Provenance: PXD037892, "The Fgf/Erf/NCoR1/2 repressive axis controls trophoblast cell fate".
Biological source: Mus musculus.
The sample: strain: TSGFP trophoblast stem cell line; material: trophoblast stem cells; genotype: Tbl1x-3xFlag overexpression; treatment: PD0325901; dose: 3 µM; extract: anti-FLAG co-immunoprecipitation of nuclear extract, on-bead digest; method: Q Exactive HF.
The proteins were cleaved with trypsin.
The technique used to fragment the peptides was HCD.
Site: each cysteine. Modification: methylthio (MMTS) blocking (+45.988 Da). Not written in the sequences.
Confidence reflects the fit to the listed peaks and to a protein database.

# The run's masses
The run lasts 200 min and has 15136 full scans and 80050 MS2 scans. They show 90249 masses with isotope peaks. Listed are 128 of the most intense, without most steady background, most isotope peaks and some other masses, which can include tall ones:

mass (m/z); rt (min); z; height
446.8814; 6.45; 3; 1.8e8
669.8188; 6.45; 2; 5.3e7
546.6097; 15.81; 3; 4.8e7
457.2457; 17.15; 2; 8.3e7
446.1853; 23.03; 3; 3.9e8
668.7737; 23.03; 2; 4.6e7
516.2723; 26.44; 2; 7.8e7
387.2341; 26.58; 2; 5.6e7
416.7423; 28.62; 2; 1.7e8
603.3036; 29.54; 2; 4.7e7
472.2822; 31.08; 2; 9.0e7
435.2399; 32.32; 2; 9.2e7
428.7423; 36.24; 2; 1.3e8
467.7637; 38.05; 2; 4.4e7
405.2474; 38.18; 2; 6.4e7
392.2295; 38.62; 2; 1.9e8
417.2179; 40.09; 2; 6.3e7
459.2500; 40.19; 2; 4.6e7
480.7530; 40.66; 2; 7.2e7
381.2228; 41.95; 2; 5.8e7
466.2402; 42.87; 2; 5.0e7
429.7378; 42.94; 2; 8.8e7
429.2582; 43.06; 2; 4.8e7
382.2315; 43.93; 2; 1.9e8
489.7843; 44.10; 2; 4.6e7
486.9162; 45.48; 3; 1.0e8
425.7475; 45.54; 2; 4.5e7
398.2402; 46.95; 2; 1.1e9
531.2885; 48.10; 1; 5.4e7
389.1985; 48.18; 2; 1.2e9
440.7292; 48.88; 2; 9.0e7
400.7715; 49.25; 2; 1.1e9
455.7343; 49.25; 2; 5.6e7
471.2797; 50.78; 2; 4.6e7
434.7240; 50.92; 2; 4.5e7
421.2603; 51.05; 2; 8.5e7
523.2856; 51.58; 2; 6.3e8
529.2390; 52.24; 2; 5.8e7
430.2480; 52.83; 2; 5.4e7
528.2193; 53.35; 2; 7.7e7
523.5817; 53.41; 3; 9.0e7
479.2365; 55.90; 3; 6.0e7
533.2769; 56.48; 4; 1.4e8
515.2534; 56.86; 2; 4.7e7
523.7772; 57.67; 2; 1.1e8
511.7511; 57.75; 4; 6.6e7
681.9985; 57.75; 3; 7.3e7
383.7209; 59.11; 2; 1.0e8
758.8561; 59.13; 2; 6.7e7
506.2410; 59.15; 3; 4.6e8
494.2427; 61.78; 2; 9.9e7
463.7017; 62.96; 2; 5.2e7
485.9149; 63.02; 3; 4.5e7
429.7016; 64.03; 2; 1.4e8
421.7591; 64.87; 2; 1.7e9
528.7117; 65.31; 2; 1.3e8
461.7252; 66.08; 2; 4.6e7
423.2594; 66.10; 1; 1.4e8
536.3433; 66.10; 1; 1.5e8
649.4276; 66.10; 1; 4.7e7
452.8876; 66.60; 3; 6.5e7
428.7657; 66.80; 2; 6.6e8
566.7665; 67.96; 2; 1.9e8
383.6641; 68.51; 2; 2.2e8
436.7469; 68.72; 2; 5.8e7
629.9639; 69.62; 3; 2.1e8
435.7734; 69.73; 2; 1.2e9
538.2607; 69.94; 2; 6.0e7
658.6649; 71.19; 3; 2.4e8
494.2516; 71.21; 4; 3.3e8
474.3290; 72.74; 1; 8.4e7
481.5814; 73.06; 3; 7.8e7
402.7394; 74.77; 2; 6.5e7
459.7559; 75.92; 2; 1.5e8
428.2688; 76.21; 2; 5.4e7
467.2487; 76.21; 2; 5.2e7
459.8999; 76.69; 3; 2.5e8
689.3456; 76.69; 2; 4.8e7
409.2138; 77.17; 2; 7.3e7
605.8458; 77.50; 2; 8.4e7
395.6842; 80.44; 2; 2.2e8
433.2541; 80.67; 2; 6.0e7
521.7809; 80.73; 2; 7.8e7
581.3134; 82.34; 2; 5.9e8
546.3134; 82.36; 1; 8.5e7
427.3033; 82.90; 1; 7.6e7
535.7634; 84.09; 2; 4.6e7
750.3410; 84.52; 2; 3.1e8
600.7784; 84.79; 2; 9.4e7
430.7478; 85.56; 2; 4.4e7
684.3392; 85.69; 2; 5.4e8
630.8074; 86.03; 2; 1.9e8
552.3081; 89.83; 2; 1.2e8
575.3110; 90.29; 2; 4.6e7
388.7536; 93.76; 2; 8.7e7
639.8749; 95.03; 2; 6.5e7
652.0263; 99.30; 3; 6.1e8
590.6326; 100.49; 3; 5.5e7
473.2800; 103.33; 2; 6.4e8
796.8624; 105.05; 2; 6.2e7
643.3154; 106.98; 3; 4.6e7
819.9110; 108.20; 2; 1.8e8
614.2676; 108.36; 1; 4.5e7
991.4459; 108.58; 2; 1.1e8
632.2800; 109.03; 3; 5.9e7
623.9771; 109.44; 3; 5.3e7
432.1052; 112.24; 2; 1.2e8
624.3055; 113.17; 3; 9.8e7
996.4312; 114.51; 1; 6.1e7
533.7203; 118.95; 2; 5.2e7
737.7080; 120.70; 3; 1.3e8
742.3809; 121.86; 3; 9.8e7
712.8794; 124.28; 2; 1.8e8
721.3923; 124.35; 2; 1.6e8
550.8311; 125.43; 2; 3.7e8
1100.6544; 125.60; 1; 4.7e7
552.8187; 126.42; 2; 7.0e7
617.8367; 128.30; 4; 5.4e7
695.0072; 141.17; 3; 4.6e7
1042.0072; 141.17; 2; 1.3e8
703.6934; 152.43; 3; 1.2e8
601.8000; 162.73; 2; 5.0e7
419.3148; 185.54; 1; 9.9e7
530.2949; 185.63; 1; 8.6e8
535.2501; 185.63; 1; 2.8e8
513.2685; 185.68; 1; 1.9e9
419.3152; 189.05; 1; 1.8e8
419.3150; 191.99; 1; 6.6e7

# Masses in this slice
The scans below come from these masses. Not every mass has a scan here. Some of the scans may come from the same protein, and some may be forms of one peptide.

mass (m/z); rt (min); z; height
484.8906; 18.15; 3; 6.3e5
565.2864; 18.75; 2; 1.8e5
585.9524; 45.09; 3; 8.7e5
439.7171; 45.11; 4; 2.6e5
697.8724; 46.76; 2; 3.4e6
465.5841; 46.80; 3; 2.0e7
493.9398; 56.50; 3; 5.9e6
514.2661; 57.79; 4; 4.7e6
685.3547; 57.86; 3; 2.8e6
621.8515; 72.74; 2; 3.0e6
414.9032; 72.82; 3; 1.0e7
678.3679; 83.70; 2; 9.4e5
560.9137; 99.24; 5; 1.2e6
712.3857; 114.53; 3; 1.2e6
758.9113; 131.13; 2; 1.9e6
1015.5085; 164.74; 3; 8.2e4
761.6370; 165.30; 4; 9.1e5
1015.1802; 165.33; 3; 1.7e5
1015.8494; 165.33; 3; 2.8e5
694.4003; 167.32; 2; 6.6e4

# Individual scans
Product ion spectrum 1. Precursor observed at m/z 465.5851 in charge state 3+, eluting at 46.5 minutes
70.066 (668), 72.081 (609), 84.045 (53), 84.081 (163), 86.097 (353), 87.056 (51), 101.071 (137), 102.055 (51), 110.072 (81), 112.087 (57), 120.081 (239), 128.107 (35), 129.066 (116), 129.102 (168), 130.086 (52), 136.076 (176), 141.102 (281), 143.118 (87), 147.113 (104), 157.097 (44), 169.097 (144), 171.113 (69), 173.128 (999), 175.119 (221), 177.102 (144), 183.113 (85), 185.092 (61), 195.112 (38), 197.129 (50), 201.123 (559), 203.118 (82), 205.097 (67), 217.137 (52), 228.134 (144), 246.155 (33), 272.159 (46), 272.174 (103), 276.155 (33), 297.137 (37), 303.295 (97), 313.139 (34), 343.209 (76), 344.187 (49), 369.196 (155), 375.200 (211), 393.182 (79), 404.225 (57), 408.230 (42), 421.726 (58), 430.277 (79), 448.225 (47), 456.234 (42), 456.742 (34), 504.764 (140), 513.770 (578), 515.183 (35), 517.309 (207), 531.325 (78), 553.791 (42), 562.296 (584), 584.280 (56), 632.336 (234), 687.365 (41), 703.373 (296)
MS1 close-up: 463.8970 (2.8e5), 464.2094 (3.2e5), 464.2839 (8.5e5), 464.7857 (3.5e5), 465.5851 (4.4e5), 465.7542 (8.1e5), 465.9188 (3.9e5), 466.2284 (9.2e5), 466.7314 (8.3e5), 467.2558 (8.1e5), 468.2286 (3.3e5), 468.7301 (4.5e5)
Best match: SLAPPSSSHTAIAR
Conf.: confident, 99%
Peak assignments: 173.128 = a2, 70.066 = immonium P, 562.296 = y11 2+, 513.770 = y10 2+, 201.123 = b2, 86.097 = immonium L/I, 141.102 = int AP-CO, 175.119 = y1, 375.200 = y11 3+, 169.097 = int AP, 504.764 = y10-H2O 2+, 183.113 = b2-H2O, 110.072 = immonium H, 430.277 = y4, 531.325 = y5, 185.092 = int PS, 421.726 = y8 2+, 112.087 = immonium R-NH3, 272.159 = b3, 157.097 = int PS-CO, 456.234 = y9-H2O 2+, 195.112 = int PP, 246.155 = y2

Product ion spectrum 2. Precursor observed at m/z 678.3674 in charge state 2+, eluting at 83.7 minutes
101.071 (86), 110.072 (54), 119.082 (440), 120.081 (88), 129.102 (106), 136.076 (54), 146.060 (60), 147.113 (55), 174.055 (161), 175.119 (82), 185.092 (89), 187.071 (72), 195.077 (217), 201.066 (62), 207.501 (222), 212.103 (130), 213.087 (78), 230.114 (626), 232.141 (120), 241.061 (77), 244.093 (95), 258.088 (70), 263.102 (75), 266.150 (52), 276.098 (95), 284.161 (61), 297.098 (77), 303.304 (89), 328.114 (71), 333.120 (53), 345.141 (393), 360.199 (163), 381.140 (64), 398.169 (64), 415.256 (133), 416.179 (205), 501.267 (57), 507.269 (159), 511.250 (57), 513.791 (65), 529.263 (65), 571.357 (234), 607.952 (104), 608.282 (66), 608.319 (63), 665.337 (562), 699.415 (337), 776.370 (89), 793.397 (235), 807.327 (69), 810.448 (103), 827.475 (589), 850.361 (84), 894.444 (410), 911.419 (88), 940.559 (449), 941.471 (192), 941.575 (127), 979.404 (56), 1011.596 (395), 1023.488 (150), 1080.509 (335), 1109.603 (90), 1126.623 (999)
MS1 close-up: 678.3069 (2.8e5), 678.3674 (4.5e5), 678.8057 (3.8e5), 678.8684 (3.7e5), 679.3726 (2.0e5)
Best match: TQDALQQRPSVL
Conf.: confident, 99%
Peak assignments: 1126.623 = y10, 230.114 = b2, 827.475 = y7, 940.559 = y8, 1011.596 = y9, 345.141 = b3, 699.415 = y6, 571.357 = y5, 416.179 = b4, 415.256 = y4, 212.103 = b2-H2O, 810.448 = y7-NH3, 244.093 = int QD, 1109.603 = y10-NH3, 185.092 = int PS, 101.071 = immonium Q, 213.087 = b2-NH3, 187.071 = int DA, 328.114 = b3-NH3, 529.263 = b5, 398.169 = b4-H2O, 284.161 = int PSV, 501.267 = a5, 511.250 = b5-H2O, 266.150 = int PSV-H2O

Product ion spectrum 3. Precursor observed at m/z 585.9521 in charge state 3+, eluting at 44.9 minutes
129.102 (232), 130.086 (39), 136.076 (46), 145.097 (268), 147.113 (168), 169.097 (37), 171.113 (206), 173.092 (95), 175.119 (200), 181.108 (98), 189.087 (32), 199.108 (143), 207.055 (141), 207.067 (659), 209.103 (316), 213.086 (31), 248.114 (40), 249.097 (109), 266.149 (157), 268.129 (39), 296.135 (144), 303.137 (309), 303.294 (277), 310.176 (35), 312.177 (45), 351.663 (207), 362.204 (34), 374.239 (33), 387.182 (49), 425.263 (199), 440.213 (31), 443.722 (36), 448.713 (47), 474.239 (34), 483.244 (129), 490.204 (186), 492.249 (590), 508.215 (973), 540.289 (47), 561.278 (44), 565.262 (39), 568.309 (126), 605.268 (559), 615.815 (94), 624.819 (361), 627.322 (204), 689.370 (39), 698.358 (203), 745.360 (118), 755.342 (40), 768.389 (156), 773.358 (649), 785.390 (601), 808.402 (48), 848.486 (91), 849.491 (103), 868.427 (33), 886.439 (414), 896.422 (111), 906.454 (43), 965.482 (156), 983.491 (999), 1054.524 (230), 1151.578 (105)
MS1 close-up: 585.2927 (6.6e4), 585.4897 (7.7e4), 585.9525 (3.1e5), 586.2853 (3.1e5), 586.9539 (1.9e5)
Best match: HASPDPPAPTSASDLHR
Conf.: confident, 99%
Peak assignments: 983.491 = y9, 508.215 = b5, 773.358 = b8, 785.390 = y7, 492.249 = y9 2+, 605.268 = b6, 886.439 = y8, 624.819 = y12 2+, 209.103 = b2, 303.137 = b6 2+, 1054.524 = y10, 351.663 = b7 2+, 171.113 = int PT-CO, 627.322 = y5, 698.358 = y6, 175.119 = y1, 425.263 = y3, 490.204 = b5-H2O, 266.149 = int PPA, 965.482 = y9-H2O, 296.135 = b3, 199.108 = int PT, 483.244 = y9-H2O 2+, 745.360 = a8, 1151.578 = y11, 181.108 = a2, 615.815 = y12-H2O 2+, 387.182 = b8 2+, 540.289 = y4, 312.177 = y2, 755.342 = b8-H2O, 565.262 = b12 2+, 169.097 = int PA, 443.722 = y8 2+, 868.427 = y8-H2O, 189.087 = int TS, 213.086 = int PD

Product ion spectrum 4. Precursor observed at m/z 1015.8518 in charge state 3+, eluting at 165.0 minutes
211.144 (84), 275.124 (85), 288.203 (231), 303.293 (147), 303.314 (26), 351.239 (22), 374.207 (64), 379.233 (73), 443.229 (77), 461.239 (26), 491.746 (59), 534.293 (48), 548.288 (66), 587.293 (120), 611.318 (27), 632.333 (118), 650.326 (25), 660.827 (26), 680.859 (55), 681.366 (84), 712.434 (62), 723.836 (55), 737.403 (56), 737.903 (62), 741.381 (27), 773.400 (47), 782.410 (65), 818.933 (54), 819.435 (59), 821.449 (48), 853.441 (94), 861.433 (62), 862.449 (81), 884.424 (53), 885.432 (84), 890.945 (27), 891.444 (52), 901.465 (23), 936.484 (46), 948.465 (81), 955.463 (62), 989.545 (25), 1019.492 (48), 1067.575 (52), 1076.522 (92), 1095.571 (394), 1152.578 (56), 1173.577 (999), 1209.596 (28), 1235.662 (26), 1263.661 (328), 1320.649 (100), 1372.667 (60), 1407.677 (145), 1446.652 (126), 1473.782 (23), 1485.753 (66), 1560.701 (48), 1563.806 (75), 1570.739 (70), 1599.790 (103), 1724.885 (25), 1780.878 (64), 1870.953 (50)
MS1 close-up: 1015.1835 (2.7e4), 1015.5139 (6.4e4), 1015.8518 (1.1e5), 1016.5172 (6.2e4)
Best match: HHPQQLSGPLPAPLYSFPGASCPVLDLR picked at isotope +2
Conf.: confident, 99%
Peak assignments: 1173.577 = y11, 1095.571 = b10, 1263.661 = b12, 288.203 = y2, 1407.677 = y13, 587.293 = y11 2+, 632.333 = b12 2+, 1320.649 = y12, 853.441 = b16-H2O 2+, 1076.522 = y10, 275.124 = b2, 681.366 = b13 2+ 13C, 211.144 = int PL, 885.432 = b8, 862.449 = b16 2+, 948.465 = y8, 379.233 = int PLPA, 1570.739 = y14, 548.288 = b10 2+, 1780.878 = y16, 374.207 = int PLY, 737.903 = b14 2+ 13C, 861.433 = y7, 712.434 = y6, 819.435 = b15 2+ 13C, 491.746 = b9 2+, 737.403 = b14 2+, 680.859 = b13 2+, 818.933 = b15 2+, 891.444 = y16 2+ 13C, 1067.575 = a10, 1870.953 = b17, 1019.492 = y9, 741.381 = b6, 611.318 = int PQQLSG, 890.945 = y16 2+, 461.239 = int PLYS, 1235.662 = a12, 660.827 = y12 2+

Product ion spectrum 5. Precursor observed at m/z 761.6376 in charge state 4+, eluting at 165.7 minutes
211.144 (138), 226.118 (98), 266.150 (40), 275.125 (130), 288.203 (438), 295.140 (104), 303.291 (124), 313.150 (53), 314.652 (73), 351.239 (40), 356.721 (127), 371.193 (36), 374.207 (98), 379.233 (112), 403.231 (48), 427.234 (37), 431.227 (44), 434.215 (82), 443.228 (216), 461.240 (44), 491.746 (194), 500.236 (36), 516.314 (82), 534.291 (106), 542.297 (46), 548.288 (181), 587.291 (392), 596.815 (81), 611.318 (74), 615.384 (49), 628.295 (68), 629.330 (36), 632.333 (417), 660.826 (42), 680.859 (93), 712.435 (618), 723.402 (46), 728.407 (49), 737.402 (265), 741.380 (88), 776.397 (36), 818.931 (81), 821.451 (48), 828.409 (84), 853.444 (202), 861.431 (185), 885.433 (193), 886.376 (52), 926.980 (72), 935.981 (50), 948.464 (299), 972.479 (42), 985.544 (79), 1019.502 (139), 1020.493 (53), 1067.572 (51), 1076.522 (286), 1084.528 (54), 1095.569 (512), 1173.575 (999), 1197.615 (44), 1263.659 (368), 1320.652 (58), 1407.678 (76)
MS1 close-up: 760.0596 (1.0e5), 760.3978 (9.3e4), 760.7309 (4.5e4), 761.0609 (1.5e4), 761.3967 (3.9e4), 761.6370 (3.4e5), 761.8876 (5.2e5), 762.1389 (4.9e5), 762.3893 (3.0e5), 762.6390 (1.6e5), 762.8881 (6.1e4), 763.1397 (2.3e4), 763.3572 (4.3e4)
Best match: HHPQQLSGPLPAPLYSFPGASCPVLDLR
Conf.: confident, 99%
Peak assignments: 1173.575 = y11, 712.435 = y6, 1095.569 = b10, 288.203 = y2, 632.333 = b12 2+, 587.291 = y11 2+, 1263.659 = b12, 948.464 = y8, 1076.522 = y10, 737.402 = b14 2+, 853.444 = b16-H2O 2+, 491.746 = b9 2+, 885.433 = b8, 861.431 = y7, 548.288 = b10 2+, 1019.502 = y9, 211.144 = int PL, 275.125 = b2, 356.721 = y6 2+, 379.233 = int PLPA, 374.207 = int PLY, 226.118 = int PQ, 680.859 = b13 2+, 741.380 = b6, 828.409 = b7, 434.215 = b8-H2O 2+, 516.314 = y4, 818.931 = b15 2+, 596.815 = b11 2+, 1407.678 = y13, 611.318 = int PQQLSG, 314.652 = b5 2+, 926.980 = b17-H2O 2+, 628.295 = b5, 1320.652 = y12, 313.150 = int PGAS, 1067.572 = a10, 935.981 = b17 2+, 615.384 = y5, 403.231 = y3, 542.297 = int PAPLY, 461.240 = int PLYS, 660.826 = y12 2+, 266.150 = int PAP, 371.193 = b6 2+, 500.236 = b4, 629.330 = int PAPLYS

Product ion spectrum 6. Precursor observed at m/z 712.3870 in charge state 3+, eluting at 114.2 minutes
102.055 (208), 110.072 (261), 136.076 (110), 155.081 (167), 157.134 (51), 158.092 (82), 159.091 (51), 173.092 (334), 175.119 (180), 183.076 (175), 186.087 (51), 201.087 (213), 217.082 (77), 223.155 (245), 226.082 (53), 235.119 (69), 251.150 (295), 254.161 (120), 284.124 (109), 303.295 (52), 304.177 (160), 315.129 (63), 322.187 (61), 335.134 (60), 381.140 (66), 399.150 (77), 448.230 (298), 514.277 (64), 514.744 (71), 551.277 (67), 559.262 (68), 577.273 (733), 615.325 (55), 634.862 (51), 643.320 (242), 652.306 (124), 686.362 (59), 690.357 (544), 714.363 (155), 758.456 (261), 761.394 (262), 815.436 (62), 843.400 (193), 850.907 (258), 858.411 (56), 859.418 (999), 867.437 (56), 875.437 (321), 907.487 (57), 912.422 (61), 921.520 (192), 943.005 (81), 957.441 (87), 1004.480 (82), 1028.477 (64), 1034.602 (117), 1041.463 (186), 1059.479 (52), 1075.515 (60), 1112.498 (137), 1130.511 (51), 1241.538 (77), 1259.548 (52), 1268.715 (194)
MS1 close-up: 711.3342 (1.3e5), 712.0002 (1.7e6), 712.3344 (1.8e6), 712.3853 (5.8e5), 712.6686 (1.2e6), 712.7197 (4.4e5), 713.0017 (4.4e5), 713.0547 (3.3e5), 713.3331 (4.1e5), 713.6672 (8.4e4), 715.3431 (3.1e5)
Best match: HLAPSPTYPHLYPPYLIR
Conf.: probable, 90%
Peak assignments: 251.150 = b2, 758.456 = y6, 110.072 = immonium H, 223.155 = a2, 1268.715 = y10, 921.520 = y7, 175.119 = y1, 304.177 = b3-H2O, 1034.602 = y8, 136.076 = immonium Y, 158.092 = y1-NH3, 943.005 = y16 2+, 551.277 = b10 2+, 815.436 = y13 2+, 322.187 = b3, 686.362 = b7-H2O, 907.487 = y15 2+, 867.437 = b8, 634.862 = y10 2+
Probable co-eluting peptide: EATDPRPYEAENAIESWR (3+), giving 201.087 = b2, 448.230 = y3, 577.273 = y4, 690.357 = y5, 761.394 = y6, 875.437 = y7, 1004.480 = y8, 1059.479 = b9, 1075.515 = y9, 1130.511 = b10, 1259.548 = b11

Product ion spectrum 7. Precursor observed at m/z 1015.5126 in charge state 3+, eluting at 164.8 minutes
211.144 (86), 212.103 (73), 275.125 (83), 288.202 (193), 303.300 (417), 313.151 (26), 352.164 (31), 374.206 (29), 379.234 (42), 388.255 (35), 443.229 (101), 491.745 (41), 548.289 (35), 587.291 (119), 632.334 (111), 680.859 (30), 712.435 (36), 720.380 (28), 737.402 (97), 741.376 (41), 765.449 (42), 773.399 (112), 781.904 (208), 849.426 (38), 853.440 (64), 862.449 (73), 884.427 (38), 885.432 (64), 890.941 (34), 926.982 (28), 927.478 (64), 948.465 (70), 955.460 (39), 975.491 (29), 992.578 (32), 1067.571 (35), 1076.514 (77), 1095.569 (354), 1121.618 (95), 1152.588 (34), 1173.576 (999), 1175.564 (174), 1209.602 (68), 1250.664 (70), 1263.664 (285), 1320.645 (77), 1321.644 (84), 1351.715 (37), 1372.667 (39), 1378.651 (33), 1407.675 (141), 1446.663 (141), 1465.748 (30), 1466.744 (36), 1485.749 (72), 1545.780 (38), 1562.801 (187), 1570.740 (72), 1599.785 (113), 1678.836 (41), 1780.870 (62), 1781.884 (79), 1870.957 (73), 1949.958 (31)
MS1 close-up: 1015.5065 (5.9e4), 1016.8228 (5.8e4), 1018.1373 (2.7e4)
Best match: HHPQQLSGPLPAPLYSFPGASCPVLDLR picked at isotope +1
Conf.: confident, 99%
Peak assignments: 1173.576 = y11, 1095.569 = b10, 1263.664 = b12, 288.202 = y2, 1407.675 = y13, 587.291 = y11 2+, 632.334 = b12 2+, 737.402 = b14 2+, 211.144 = int PL, 1321.644 = y12 13C, 275.125 = b2, 1781.884 = y16 13C, 1076.514 = y10, 1320.645 = y12, 862.449 = b16 2+, 1870.957 = b17, 1570.740 = y14, 948.465 = y8, 885.432 = b8, 853.440 = b16-H2O 2+, 927.478 = b17-NH3 2+, 1780.870 = y16, 379.234 = int PLPA, 491.745 = b9 2+, 741.376 = b6, 712.435 = y6, 548.289 = b10 2+, 1067.571 = a10, 890.941 = y16 2+, 680.859 = b13 2+, 374.206 = int PLY, 926.982 = b17-H2O 2+, 313.151 = int PGAS

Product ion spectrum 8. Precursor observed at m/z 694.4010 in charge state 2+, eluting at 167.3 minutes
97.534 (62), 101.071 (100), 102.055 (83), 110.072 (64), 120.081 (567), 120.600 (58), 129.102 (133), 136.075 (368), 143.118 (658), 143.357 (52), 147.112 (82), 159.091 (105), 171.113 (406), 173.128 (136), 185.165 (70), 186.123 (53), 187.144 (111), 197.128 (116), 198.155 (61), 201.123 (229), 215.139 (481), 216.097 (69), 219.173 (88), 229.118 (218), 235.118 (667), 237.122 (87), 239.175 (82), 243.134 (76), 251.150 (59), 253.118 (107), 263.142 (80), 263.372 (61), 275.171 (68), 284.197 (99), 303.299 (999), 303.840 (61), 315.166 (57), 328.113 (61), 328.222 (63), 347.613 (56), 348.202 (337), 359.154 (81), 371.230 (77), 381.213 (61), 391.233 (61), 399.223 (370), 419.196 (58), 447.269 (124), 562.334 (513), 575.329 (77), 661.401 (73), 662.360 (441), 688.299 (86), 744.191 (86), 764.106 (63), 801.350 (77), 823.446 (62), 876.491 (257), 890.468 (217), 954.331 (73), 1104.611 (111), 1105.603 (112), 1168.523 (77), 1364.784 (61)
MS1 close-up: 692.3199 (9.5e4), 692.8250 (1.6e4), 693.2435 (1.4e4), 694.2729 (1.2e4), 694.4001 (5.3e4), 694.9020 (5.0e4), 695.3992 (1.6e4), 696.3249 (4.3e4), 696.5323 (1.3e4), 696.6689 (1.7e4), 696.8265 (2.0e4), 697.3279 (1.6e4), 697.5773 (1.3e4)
Best match: GIIDLSQVPHLPV
Conf.: confident, 99%
Peak assignments: 143.118 = a2, 562.334 = y5, 215.139 = y2, 171.113 = b2, 399.223 = b4, 348.202 = int PHL, 876.491 = y8, 447.269 = y4-H2O, 197.128 = y2-H2O, 1104.611 = y10, 101.071 = immonium Q, 284.197 = b3, 371.230 = a4, 661.401 = y6, 110.072 = immonium H, 328.222 = y3, 381.213 = b4-H2O, 315.166 = int SQV

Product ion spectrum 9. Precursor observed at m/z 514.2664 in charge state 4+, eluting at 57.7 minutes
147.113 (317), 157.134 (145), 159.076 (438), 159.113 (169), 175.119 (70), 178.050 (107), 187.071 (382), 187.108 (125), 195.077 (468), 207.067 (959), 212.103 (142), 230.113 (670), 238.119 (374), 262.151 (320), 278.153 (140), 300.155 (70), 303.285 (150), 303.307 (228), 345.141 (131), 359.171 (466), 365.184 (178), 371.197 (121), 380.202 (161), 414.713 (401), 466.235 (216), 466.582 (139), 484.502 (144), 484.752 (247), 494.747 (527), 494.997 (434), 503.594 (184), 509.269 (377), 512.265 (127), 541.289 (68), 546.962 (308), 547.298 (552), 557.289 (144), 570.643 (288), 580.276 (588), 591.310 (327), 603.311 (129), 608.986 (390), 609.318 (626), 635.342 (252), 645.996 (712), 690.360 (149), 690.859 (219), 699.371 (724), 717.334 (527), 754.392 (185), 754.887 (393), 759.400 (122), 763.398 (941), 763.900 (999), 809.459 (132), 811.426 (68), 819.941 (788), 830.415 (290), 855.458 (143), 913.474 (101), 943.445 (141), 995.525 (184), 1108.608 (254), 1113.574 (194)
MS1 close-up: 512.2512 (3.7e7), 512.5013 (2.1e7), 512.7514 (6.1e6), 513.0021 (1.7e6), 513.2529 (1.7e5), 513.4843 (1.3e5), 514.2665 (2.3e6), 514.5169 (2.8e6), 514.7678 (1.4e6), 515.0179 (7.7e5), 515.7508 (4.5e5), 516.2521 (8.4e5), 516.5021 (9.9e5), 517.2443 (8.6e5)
Compared with scan 2, the neutral mass is about 698.32 Da heavier. Recurring here: that scan's b2 and b3. Moved by the same mass: scan 2's y4 to 1113.574 (y10 here).
Best match: TQDALQQRPSVLHNTSMK
Conf.: confident, 99%
Peak assignments: 763.900 = y13 2+ 13C, 763.398 = y13 2+, 819.941 = y14 2+, 699.371 = y12 2+, 230.113 = b2, 609.318 = y16 3+ 13C, 580.276 = y5, 547.298 = y14 3+ 13C, 717.334 = y6, 359.171 = y6 2+, 159.076 = int DA-CO, 754.887 = y13-NH3 2+, 608.986 = y16 3+, 187.071 = int DA, 509.269 = y13 3+, 147.113 = y1, 546.962 = y14 3+, 830.415 = y7, 570.643 = y15 3+, 635.342 = y11 2+, 690.859 = y12-NH3 2+, 466.235 = y4, 1113.574 = y10, 754.392 = y13-H2O 2+, 365.184 = y3, 159.113 = int SV-CO, 690.360 = y12-H2O 2+, 557.289 = y10 2+, 855.458 = y15 2+, 212.103 = b2-H2O, 278.153 = y2, 466.582 = y12 3+, 345.141 = b3, 187.108 = int SV, 300.155 = int DAL, 811.426 = y14-NH3 2+

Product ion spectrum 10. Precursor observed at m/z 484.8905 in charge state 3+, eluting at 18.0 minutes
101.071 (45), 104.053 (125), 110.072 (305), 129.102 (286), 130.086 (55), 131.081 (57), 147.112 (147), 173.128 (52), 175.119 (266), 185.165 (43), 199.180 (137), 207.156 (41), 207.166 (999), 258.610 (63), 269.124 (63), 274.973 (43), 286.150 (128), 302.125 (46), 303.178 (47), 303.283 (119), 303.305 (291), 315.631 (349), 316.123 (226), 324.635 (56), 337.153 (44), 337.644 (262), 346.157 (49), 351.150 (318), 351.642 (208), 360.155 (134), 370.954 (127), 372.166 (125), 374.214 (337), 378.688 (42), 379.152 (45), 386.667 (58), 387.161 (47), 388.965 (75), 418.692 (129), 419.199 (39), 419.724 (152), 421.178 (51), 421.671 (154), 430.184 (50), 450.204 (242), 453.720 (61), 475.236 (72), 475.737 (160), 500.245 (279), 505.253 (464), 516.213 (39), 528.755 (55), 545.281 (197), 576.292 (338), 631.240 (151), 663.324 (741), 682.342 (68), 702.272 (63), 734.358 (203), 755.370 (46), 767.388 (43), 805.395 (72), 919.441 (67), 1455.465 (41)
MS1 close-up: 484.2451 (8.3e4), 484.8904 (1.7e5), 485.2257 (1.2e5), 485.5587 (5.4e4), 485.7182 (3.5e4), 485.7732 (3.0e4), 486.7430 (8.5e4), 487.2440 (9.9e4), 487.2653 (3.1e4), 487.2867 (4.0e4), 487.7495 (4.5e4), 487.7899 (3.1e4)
Best match: QMHHNAASAMAQR
Conf.: confident, 99%
Peak assignments: 663.324 = y6, 505.253 = y4, 315.631 = b5-H2O 2+, 576.292 = y5, 374.214 = y3, 351.150 = b6-H2O 2+, 110.072 = immonium H, 175.119 = y1, 316.123 = b5-NH3 2+, 351.642 = b6-NH3 2+, 734.358 = y7, 631.240 = b5-NH3, 360.155 = b6 2+, 286.150 = y2-NH3, 104.053 = immonium M, 805.395 = y8, 919.441 = y9, 702.272 = b6-NH3, 258.610 = b4-H2O 2+, 386.667 = b7-H2O 2+, 324.635 = b5 2+, 528.755 = y10 2+, 430.184 = b8-H2O 2+, 303.178 = y2, 387.161 = b7-NH3 2+, 101.071 = a1, 379.152 = b3-H2O, 516.213 = b4-H2O

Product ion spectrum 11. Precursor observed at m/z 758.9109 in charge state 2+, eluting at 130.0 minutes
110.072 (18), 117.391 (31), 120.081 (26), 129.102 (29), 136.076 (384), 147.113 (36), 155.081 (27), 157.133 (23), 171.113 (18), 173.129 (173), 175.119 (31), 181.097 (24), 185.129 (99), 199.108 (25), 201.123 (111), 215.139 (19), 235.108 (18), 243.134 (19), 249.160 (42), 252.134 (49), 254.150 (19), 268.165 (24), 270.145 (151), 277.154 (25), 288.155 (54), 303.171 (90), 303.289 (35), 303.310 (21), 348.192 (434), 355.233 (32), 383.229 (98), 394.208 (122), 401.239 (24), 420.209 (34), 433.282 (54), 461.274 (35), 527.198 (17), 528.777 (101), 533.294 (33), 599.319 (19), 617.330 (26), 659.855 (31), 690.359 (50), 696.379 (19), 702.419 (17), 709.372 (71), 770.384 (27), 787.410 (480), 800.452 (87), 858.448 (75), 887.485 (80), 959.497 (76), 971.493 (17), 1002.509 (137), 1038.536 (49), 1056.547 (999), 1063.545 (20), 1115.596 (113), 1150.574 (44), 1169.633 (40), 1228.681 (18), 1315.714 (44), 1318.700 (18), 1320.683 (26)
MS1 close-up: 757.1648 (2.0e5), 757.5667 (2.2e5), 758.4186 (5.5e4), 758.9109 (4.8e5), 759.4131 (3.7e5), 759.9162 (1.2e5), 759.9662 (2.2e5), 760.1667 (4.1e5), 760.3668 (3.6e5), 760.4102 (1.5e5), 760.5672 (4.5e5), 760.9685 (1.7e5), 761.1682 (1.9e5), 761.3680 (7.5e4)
Best match: LAYLPTAPPPFSSR
Conf.: confident, 99%
Peak assignments: 1056.547 = y10, 787.410 = y7, 348.192 = b3, 136.076 = immonium Y, 270.145 = int PTA, 394.208 = y7 2+, 528.777 = y10 2+, 185.129 = b2, 383.229 = int LPTA, 959.497 = y9, 858.448 = y8, 433.282 = a4, 690.359 = y6, 252.134 = int PTA-H2O, 1038.536 = y10-H2O, 249.160 = int YL-CO, 1169.633 = y11, 461.274 = b4, 175.119 = y1, 770.384 = y7-NH3, 120.081 = immonium F, 277.154 = int YL, 199.108 = int PT, 181.097 = int PT-H2O, 157.133 = a2, 235.108 = int AY, 171.113 = int PT-CO
Probable co-eluting peptide: SISIIDSPGILSGEK (2+), giving 147.113 = y1, 201.123 = b2, 288.155 = b3, 401.239 = b4, 420.209 = y4, 533.294 = y5, 800.452 = y8, 887.485 = y9, 1002.509 = y10, 1115.596 = y11, 1228.681 = y12, 1315.714 = y13

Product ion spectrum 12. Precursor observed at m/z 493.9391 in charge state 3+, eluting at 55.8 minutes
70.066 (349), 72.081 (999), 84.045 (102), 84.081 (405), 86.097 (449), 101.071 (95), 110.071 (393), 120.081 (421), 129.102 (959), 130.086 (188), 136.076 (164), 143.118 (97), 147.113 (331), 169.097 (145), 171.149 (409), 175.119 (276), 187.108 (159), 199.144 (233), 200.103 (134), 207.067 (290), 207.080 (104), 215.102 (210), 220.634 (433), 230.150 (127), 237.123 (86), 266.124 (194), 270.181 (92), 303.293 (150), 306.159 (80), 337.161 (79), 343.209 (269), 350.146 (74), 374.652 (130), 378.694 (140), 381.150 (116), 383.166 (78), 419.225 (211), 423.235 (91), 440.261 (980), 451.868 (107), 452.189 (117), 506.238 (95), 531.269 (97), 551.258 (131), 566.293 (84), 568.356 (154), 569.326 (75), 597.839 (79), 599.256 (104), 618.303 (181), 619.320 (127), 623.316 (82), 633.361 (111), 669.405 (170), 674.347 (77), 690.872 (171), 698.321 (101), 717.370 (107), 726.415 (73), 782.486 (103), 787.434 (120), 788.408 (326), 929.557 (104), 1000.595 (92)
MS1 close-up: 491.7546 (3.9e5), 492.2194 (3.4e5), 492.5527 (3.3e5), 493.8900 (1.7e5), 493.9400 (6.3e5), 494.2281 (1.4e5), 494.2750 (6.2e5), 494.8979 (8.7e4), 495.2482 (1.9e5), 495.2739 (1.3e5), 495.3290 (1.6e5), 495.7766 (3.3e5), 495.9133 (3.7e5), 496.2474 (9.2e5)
Best match: VDAGHAFLTKPPAR
Conf.: confident, 99%
Peak assignments: 72.081 = immonium V, 440.261 = y4, 86.097 = immonium L/I, 220.634 = y4 2+, 120.081 = immonium F, 84.081 = immonium K-NH3, 110.071 = immonium H, 70.066 = immonium P, 175.119 = y1, 343.209 = y3, 215.102 = b2, 266.124 = int AGH, 690.872 = y13 2+, 669.405 = y6, 187.108 = a2, 568.356 = y5, 169.097 = int PA, 551.258 = b6, 230.150 = int TK, 381.150 = int DAGH, 633.361 = y12 2+, 929.557 = y8, 782.486 = y7, 698.321 = b7, 1000.595 = y9, 423.235 = y4-NH3, 337.161 = int AGHA, 597.839 = y11 2+, 569.326 = y10 2+

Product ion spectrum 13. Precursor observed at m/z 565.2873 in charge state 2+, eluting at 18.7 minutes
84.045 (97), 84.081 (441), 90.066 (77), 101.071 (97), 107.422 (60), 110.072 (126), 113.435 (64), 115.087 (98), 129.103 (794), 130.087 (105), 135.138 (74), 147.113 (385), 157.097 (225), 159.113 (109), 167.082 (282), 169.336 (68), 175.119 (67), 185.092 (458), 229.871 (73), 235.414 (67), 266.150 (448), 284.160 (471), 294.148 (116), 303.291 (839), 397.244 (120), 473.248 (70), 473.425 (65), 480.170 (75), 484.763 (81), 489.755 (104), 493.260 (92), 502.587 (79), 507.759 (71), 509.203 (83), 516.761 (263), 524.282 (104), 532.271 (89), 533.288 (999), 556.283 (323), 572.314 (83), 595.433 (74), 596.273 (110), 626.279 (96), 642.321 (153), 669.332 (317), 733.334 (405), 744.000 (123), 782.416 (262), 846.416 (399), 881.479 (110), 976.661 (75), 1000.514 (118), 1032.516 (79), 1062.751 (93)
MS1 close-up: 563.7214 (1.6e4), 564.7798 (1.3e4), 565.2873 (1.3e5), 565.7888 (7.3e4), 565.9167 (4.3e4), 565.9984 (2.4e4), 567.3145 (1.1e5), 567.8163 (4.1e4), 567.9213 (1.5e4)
Best match: PSVLHNTSM(+15.99)K
Conf.: confident, 99%
Peak assignments: 533.288 = prec-CH4SO 2+, 129.103 = y1-H2O, 284.160 = b3, 185.092 = b2, 266.150 = b3-H2O, 84.081 = immonium K-NH3, 733.334 = y6, 846.416 = y7, 147.113 = y1, 556.283 = prec-H2O 2+, 669.332 = y6-CH4SO, 167.082 = b2-H2O, 516.761 = y9 2+, 782.416 = y7-CH4SO, 157.097 = a2, 110.072 = immonium H, 397.244 = b4, 294.148 = y2, 596.273 = y5, 130.087 = y1-NH3, 532.271 = y5-CH4SO, 484.763 = y9-CH4SO 2+, 1032.516 = y9, 507.759 = y9-H2O 2+, 473.248 = y8 2+

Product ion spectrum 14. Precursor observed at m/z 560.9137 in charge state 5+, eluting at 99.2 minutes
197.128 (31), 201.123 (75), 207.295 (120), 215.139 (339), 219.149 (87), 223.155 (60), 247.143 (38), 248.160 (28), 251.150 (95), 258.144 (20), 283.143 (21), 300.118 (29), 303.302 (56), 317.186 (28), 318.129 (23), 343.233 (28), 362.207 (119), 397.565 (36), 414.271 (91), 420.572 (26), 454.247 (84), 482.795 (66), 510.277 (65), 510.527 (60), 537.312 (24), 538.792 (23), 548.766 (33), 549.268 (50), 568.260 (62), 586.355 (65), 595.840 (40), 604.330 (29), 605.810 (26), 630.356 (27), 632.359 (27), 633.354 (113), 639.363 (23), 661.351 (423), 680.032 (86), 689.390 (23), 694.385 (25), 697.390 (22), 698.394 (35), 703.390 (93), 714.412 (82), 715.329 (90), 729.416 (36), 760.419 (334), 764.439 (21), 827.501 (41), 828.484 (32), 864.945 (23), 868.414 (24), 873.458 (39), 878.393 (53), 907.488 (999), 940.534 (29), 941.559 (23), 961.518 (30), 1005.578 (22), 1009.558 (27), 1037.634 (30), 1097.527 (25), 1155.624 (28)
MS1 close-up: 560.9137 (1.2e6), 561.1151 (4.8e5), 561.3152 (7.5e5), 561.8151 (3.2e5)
Best match: HLPHLRPLPESQPSSSPLLQTAPGIK
Conf.: probable, 90%
Peak assignments: 251.150 = b2, 703.390 = b12 2+, 414.271 = y4, 714.412 = y7, 482.795 = b8 2+, 586.355 = y6, 223.155 = a2, 827.501 = y8, 595.840 = b10 2+, 873.458 = b16-H2O 2+, 397.565 = b10 3+, 698.394 = y14 2+, 1037.634 = y10, 630.356 = b11-H2O 2+, 694.385 = b12-H2O 2+, 689.390 = y14-H2O 2+, 639.363 = b11 2+, 697.390 = y7-NH3

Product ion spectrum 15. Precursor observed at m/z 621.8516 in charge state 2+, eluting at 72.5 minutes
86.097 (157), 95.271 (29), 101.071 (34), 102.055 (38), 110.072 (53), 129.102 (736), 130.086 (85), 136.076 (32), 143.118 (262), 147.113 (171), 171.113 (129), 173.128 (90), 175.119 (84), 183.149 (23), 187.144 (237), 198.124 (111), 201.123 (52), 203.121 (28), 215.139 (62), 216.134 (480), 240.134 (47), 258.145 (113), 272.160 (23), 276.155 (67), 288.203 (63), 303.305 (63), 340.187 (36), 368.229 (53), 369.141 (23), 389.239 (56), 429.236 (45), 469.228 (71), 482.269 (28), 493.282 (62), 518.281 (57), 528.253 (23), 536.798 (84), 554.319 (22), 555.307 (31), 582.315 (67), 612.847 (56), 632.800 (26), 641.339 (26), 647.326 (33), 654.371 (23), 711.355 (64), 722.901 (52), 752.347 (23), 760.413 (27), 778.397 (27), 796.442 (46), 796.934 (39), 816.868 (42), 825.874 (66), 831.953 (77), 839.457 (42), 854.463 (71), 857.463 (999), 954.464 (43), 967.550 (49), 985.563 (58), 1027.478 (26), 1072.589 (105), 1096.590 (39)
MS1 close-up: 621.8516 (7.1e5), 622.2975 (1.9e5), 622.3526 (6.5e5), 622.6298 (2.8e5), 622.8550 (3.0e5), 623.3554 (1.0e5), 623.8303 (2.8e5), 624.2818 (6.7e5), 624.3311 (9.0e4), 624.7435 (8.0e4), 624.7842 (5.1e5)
Best match: GLSKPLEELEK
Conf.: confident, 99%
Peak assignments: 857.463 = y7, 129.102 = y1-H2O, 216.134 = int SK, 143.118 = a2, 147.113 = y1, 86.097 = immonium L/I, 171.113 = b2, 258.145 = b3, 198.124 = int SK-H2O, 1072.589 = y9, 173.128 = int LS-CO, 130.086 = y1-NH3, 536.798 = y9 2+, 469.228 = int PLEE, 854.463 = b8, 276.155 = y2, 582.315 = int PLEEL, 711.355 = int PLEELE, 493.282 = y8 2+, 985.563 = y8, 518.281 = y4, 389.239 = y3, 612.847 = prec-H2O 2+, 368.229 = b4-H2O, 201.123 = int LS, 967.550 = b9, 240.134 = b3-H2O, 429.236 = y7 2+, 839.457 = y7-H2O, 1096.590 = b10, 102.055 = immonium E, 340.187 = int PLE, 647.326 = y5, 760.413 = y6

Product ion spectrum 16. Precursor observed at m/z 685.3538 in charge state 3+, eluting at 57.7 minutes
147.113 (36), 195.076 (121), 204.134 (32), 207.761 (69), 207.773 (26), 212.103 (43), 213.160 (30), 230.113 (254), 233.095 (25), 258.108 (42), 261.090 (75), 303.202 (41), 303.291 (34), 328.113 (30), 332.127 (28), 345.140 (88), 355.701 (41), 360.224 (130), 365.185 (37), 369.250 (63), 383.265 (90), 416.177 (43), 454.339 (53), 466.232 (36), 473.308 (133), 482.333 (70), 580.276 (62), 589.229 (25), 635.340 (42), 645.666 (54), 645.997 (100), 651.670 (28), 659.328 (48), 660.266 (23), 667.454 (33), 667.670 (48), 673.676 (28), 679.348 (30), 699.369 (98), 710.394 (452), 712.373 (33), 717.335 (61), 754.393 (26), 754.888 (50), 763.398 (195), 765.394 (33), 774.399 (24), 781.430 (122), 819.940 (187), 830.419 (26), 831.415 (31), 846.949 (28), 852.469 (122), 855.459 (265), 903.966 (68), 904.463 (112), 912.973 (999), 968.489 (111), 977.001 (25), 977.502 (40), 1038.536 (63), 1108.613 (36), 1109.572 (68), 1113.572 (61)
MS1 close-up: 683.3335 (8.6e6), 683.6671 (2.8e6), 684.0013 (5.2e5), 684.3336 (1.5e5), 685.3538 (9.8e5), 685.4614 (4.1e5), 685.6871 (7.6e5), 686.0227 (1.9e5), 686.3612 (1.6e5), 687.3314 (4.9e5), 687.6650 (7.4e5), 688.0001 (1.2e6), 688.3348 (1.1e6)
The same neutral mass as scan 9, at another charge and at about the same time. Recurring here: that scan's y6, y7, y10, y11 2+, y12 2+, y13 2+, y14 2+ and y15 2+.
Best match: TQDALQQRPSVLHNTSMK
Conf.: confident, 99%
Peak assignments: 912.973 = y16 2+, 855.459 = y15 2+, 230.113 = b2, 763.398 = y13 2+, 819.940 = y14 2+, 904.463 = y16-NH3 2+, 968.489 = y17-NH3 2+, 699.369 = y12 2+, 345.140 = b3, 903.966 = y16-H2O 2+, 1038.536 = b9, 580.276 = y5, 1113.572 = y10, 717.335 = y6, 754.888 = y13-NH3 2+, 212.103 = b2-H2O, 416.177 = b4, 635.340 = y11 2+, 977.502 = y17 2+ 13C, 365.185 = y3, 147.113 = y1, 466.232 = y4, 679.348 = prec-H2O 3+, 213.160 = int VL, 328.113 = b3-NH3, 846.949 = y15-NH3 2+, 651.670 = y17 3+, 830.419 = y7, 754.393 = y13-H2O 2+, 977.001 = y17 2+

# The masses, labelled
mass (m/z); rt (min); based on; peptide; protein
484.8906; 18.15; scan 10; QMHHNAASAMAQR; Ncor2
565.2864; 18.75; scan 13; PSVLHNTSM(+15.99)K; Ncor2
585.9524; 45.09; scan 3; HASPDPPAPTSASDLHR; Ncor2
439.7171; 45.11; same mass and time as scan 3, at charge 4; HASPDPPAPTSASDLHR; Ncor2
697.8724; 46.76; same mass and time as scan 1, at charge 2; SLAPPSSSHTAIAR; Ncor2
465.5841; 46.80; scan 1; SLAPPSSSHTAIAR; Ncor2
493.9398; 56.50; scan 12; VDAGHAFLTKPPAR; Ncor2
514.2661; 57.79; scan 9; TQDALQQRPSVLHNTSMK; Ncor2
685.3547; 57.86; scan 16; TQDALQQRPSVLHNTSMK; Ncor2
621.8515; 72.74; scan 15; GLSKPLEELEK; Ncor2
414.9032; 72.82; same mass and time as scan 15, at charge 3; GLSKPLEELEK; Ncor2
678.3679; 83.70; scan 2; TQDALQQRPSVL; Ncor2
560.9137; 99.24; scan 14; HLPHLRPLPESQPSSSPLLQTAPGIK; Ncor2
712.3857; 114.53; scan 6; HLAPSPTYPHLYPPYLIR; Ncor2
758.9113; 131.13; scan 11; LAYLPTAPPPFSSR; Ncor2
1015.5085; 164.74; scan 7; HHPQQLSGPLPAPLYSFPGASCPVLDLR picked at isotope +1; Ncor2
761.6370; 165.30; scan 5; HHPQQLSGPLPAPLYSFPGASCPVLDLR; Ncor2
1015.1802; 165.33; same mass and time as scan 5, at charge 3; HHPQQLSGPLPAPLYSFPGASCPVLDLR; Ncor2
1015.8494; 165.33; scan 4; HHPQQLSGPLPAPLYSFPGASCPVLDLR picked at isotope +2; Ncor2
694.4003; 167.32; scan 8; GIIDLSQVPHLPV; Ncor2

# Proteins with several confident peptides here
- Scans 1, 2, 3, 4, 5, 6, 7, 8, 9, 10, 11, 12, 13, 14, 15 and 16: 13 peptides of Nuclear receptor corepressor 2 (Ncor2, Q9WU42). These scans cover residues 1625-1642, 1665-1677, 1701-1713, 1729-1742, 1822-1839, 1911-1924, 1938-1951, 1961-1977, 2024-2034, 2057-2082 and 2105-2132 of its 2472 residues.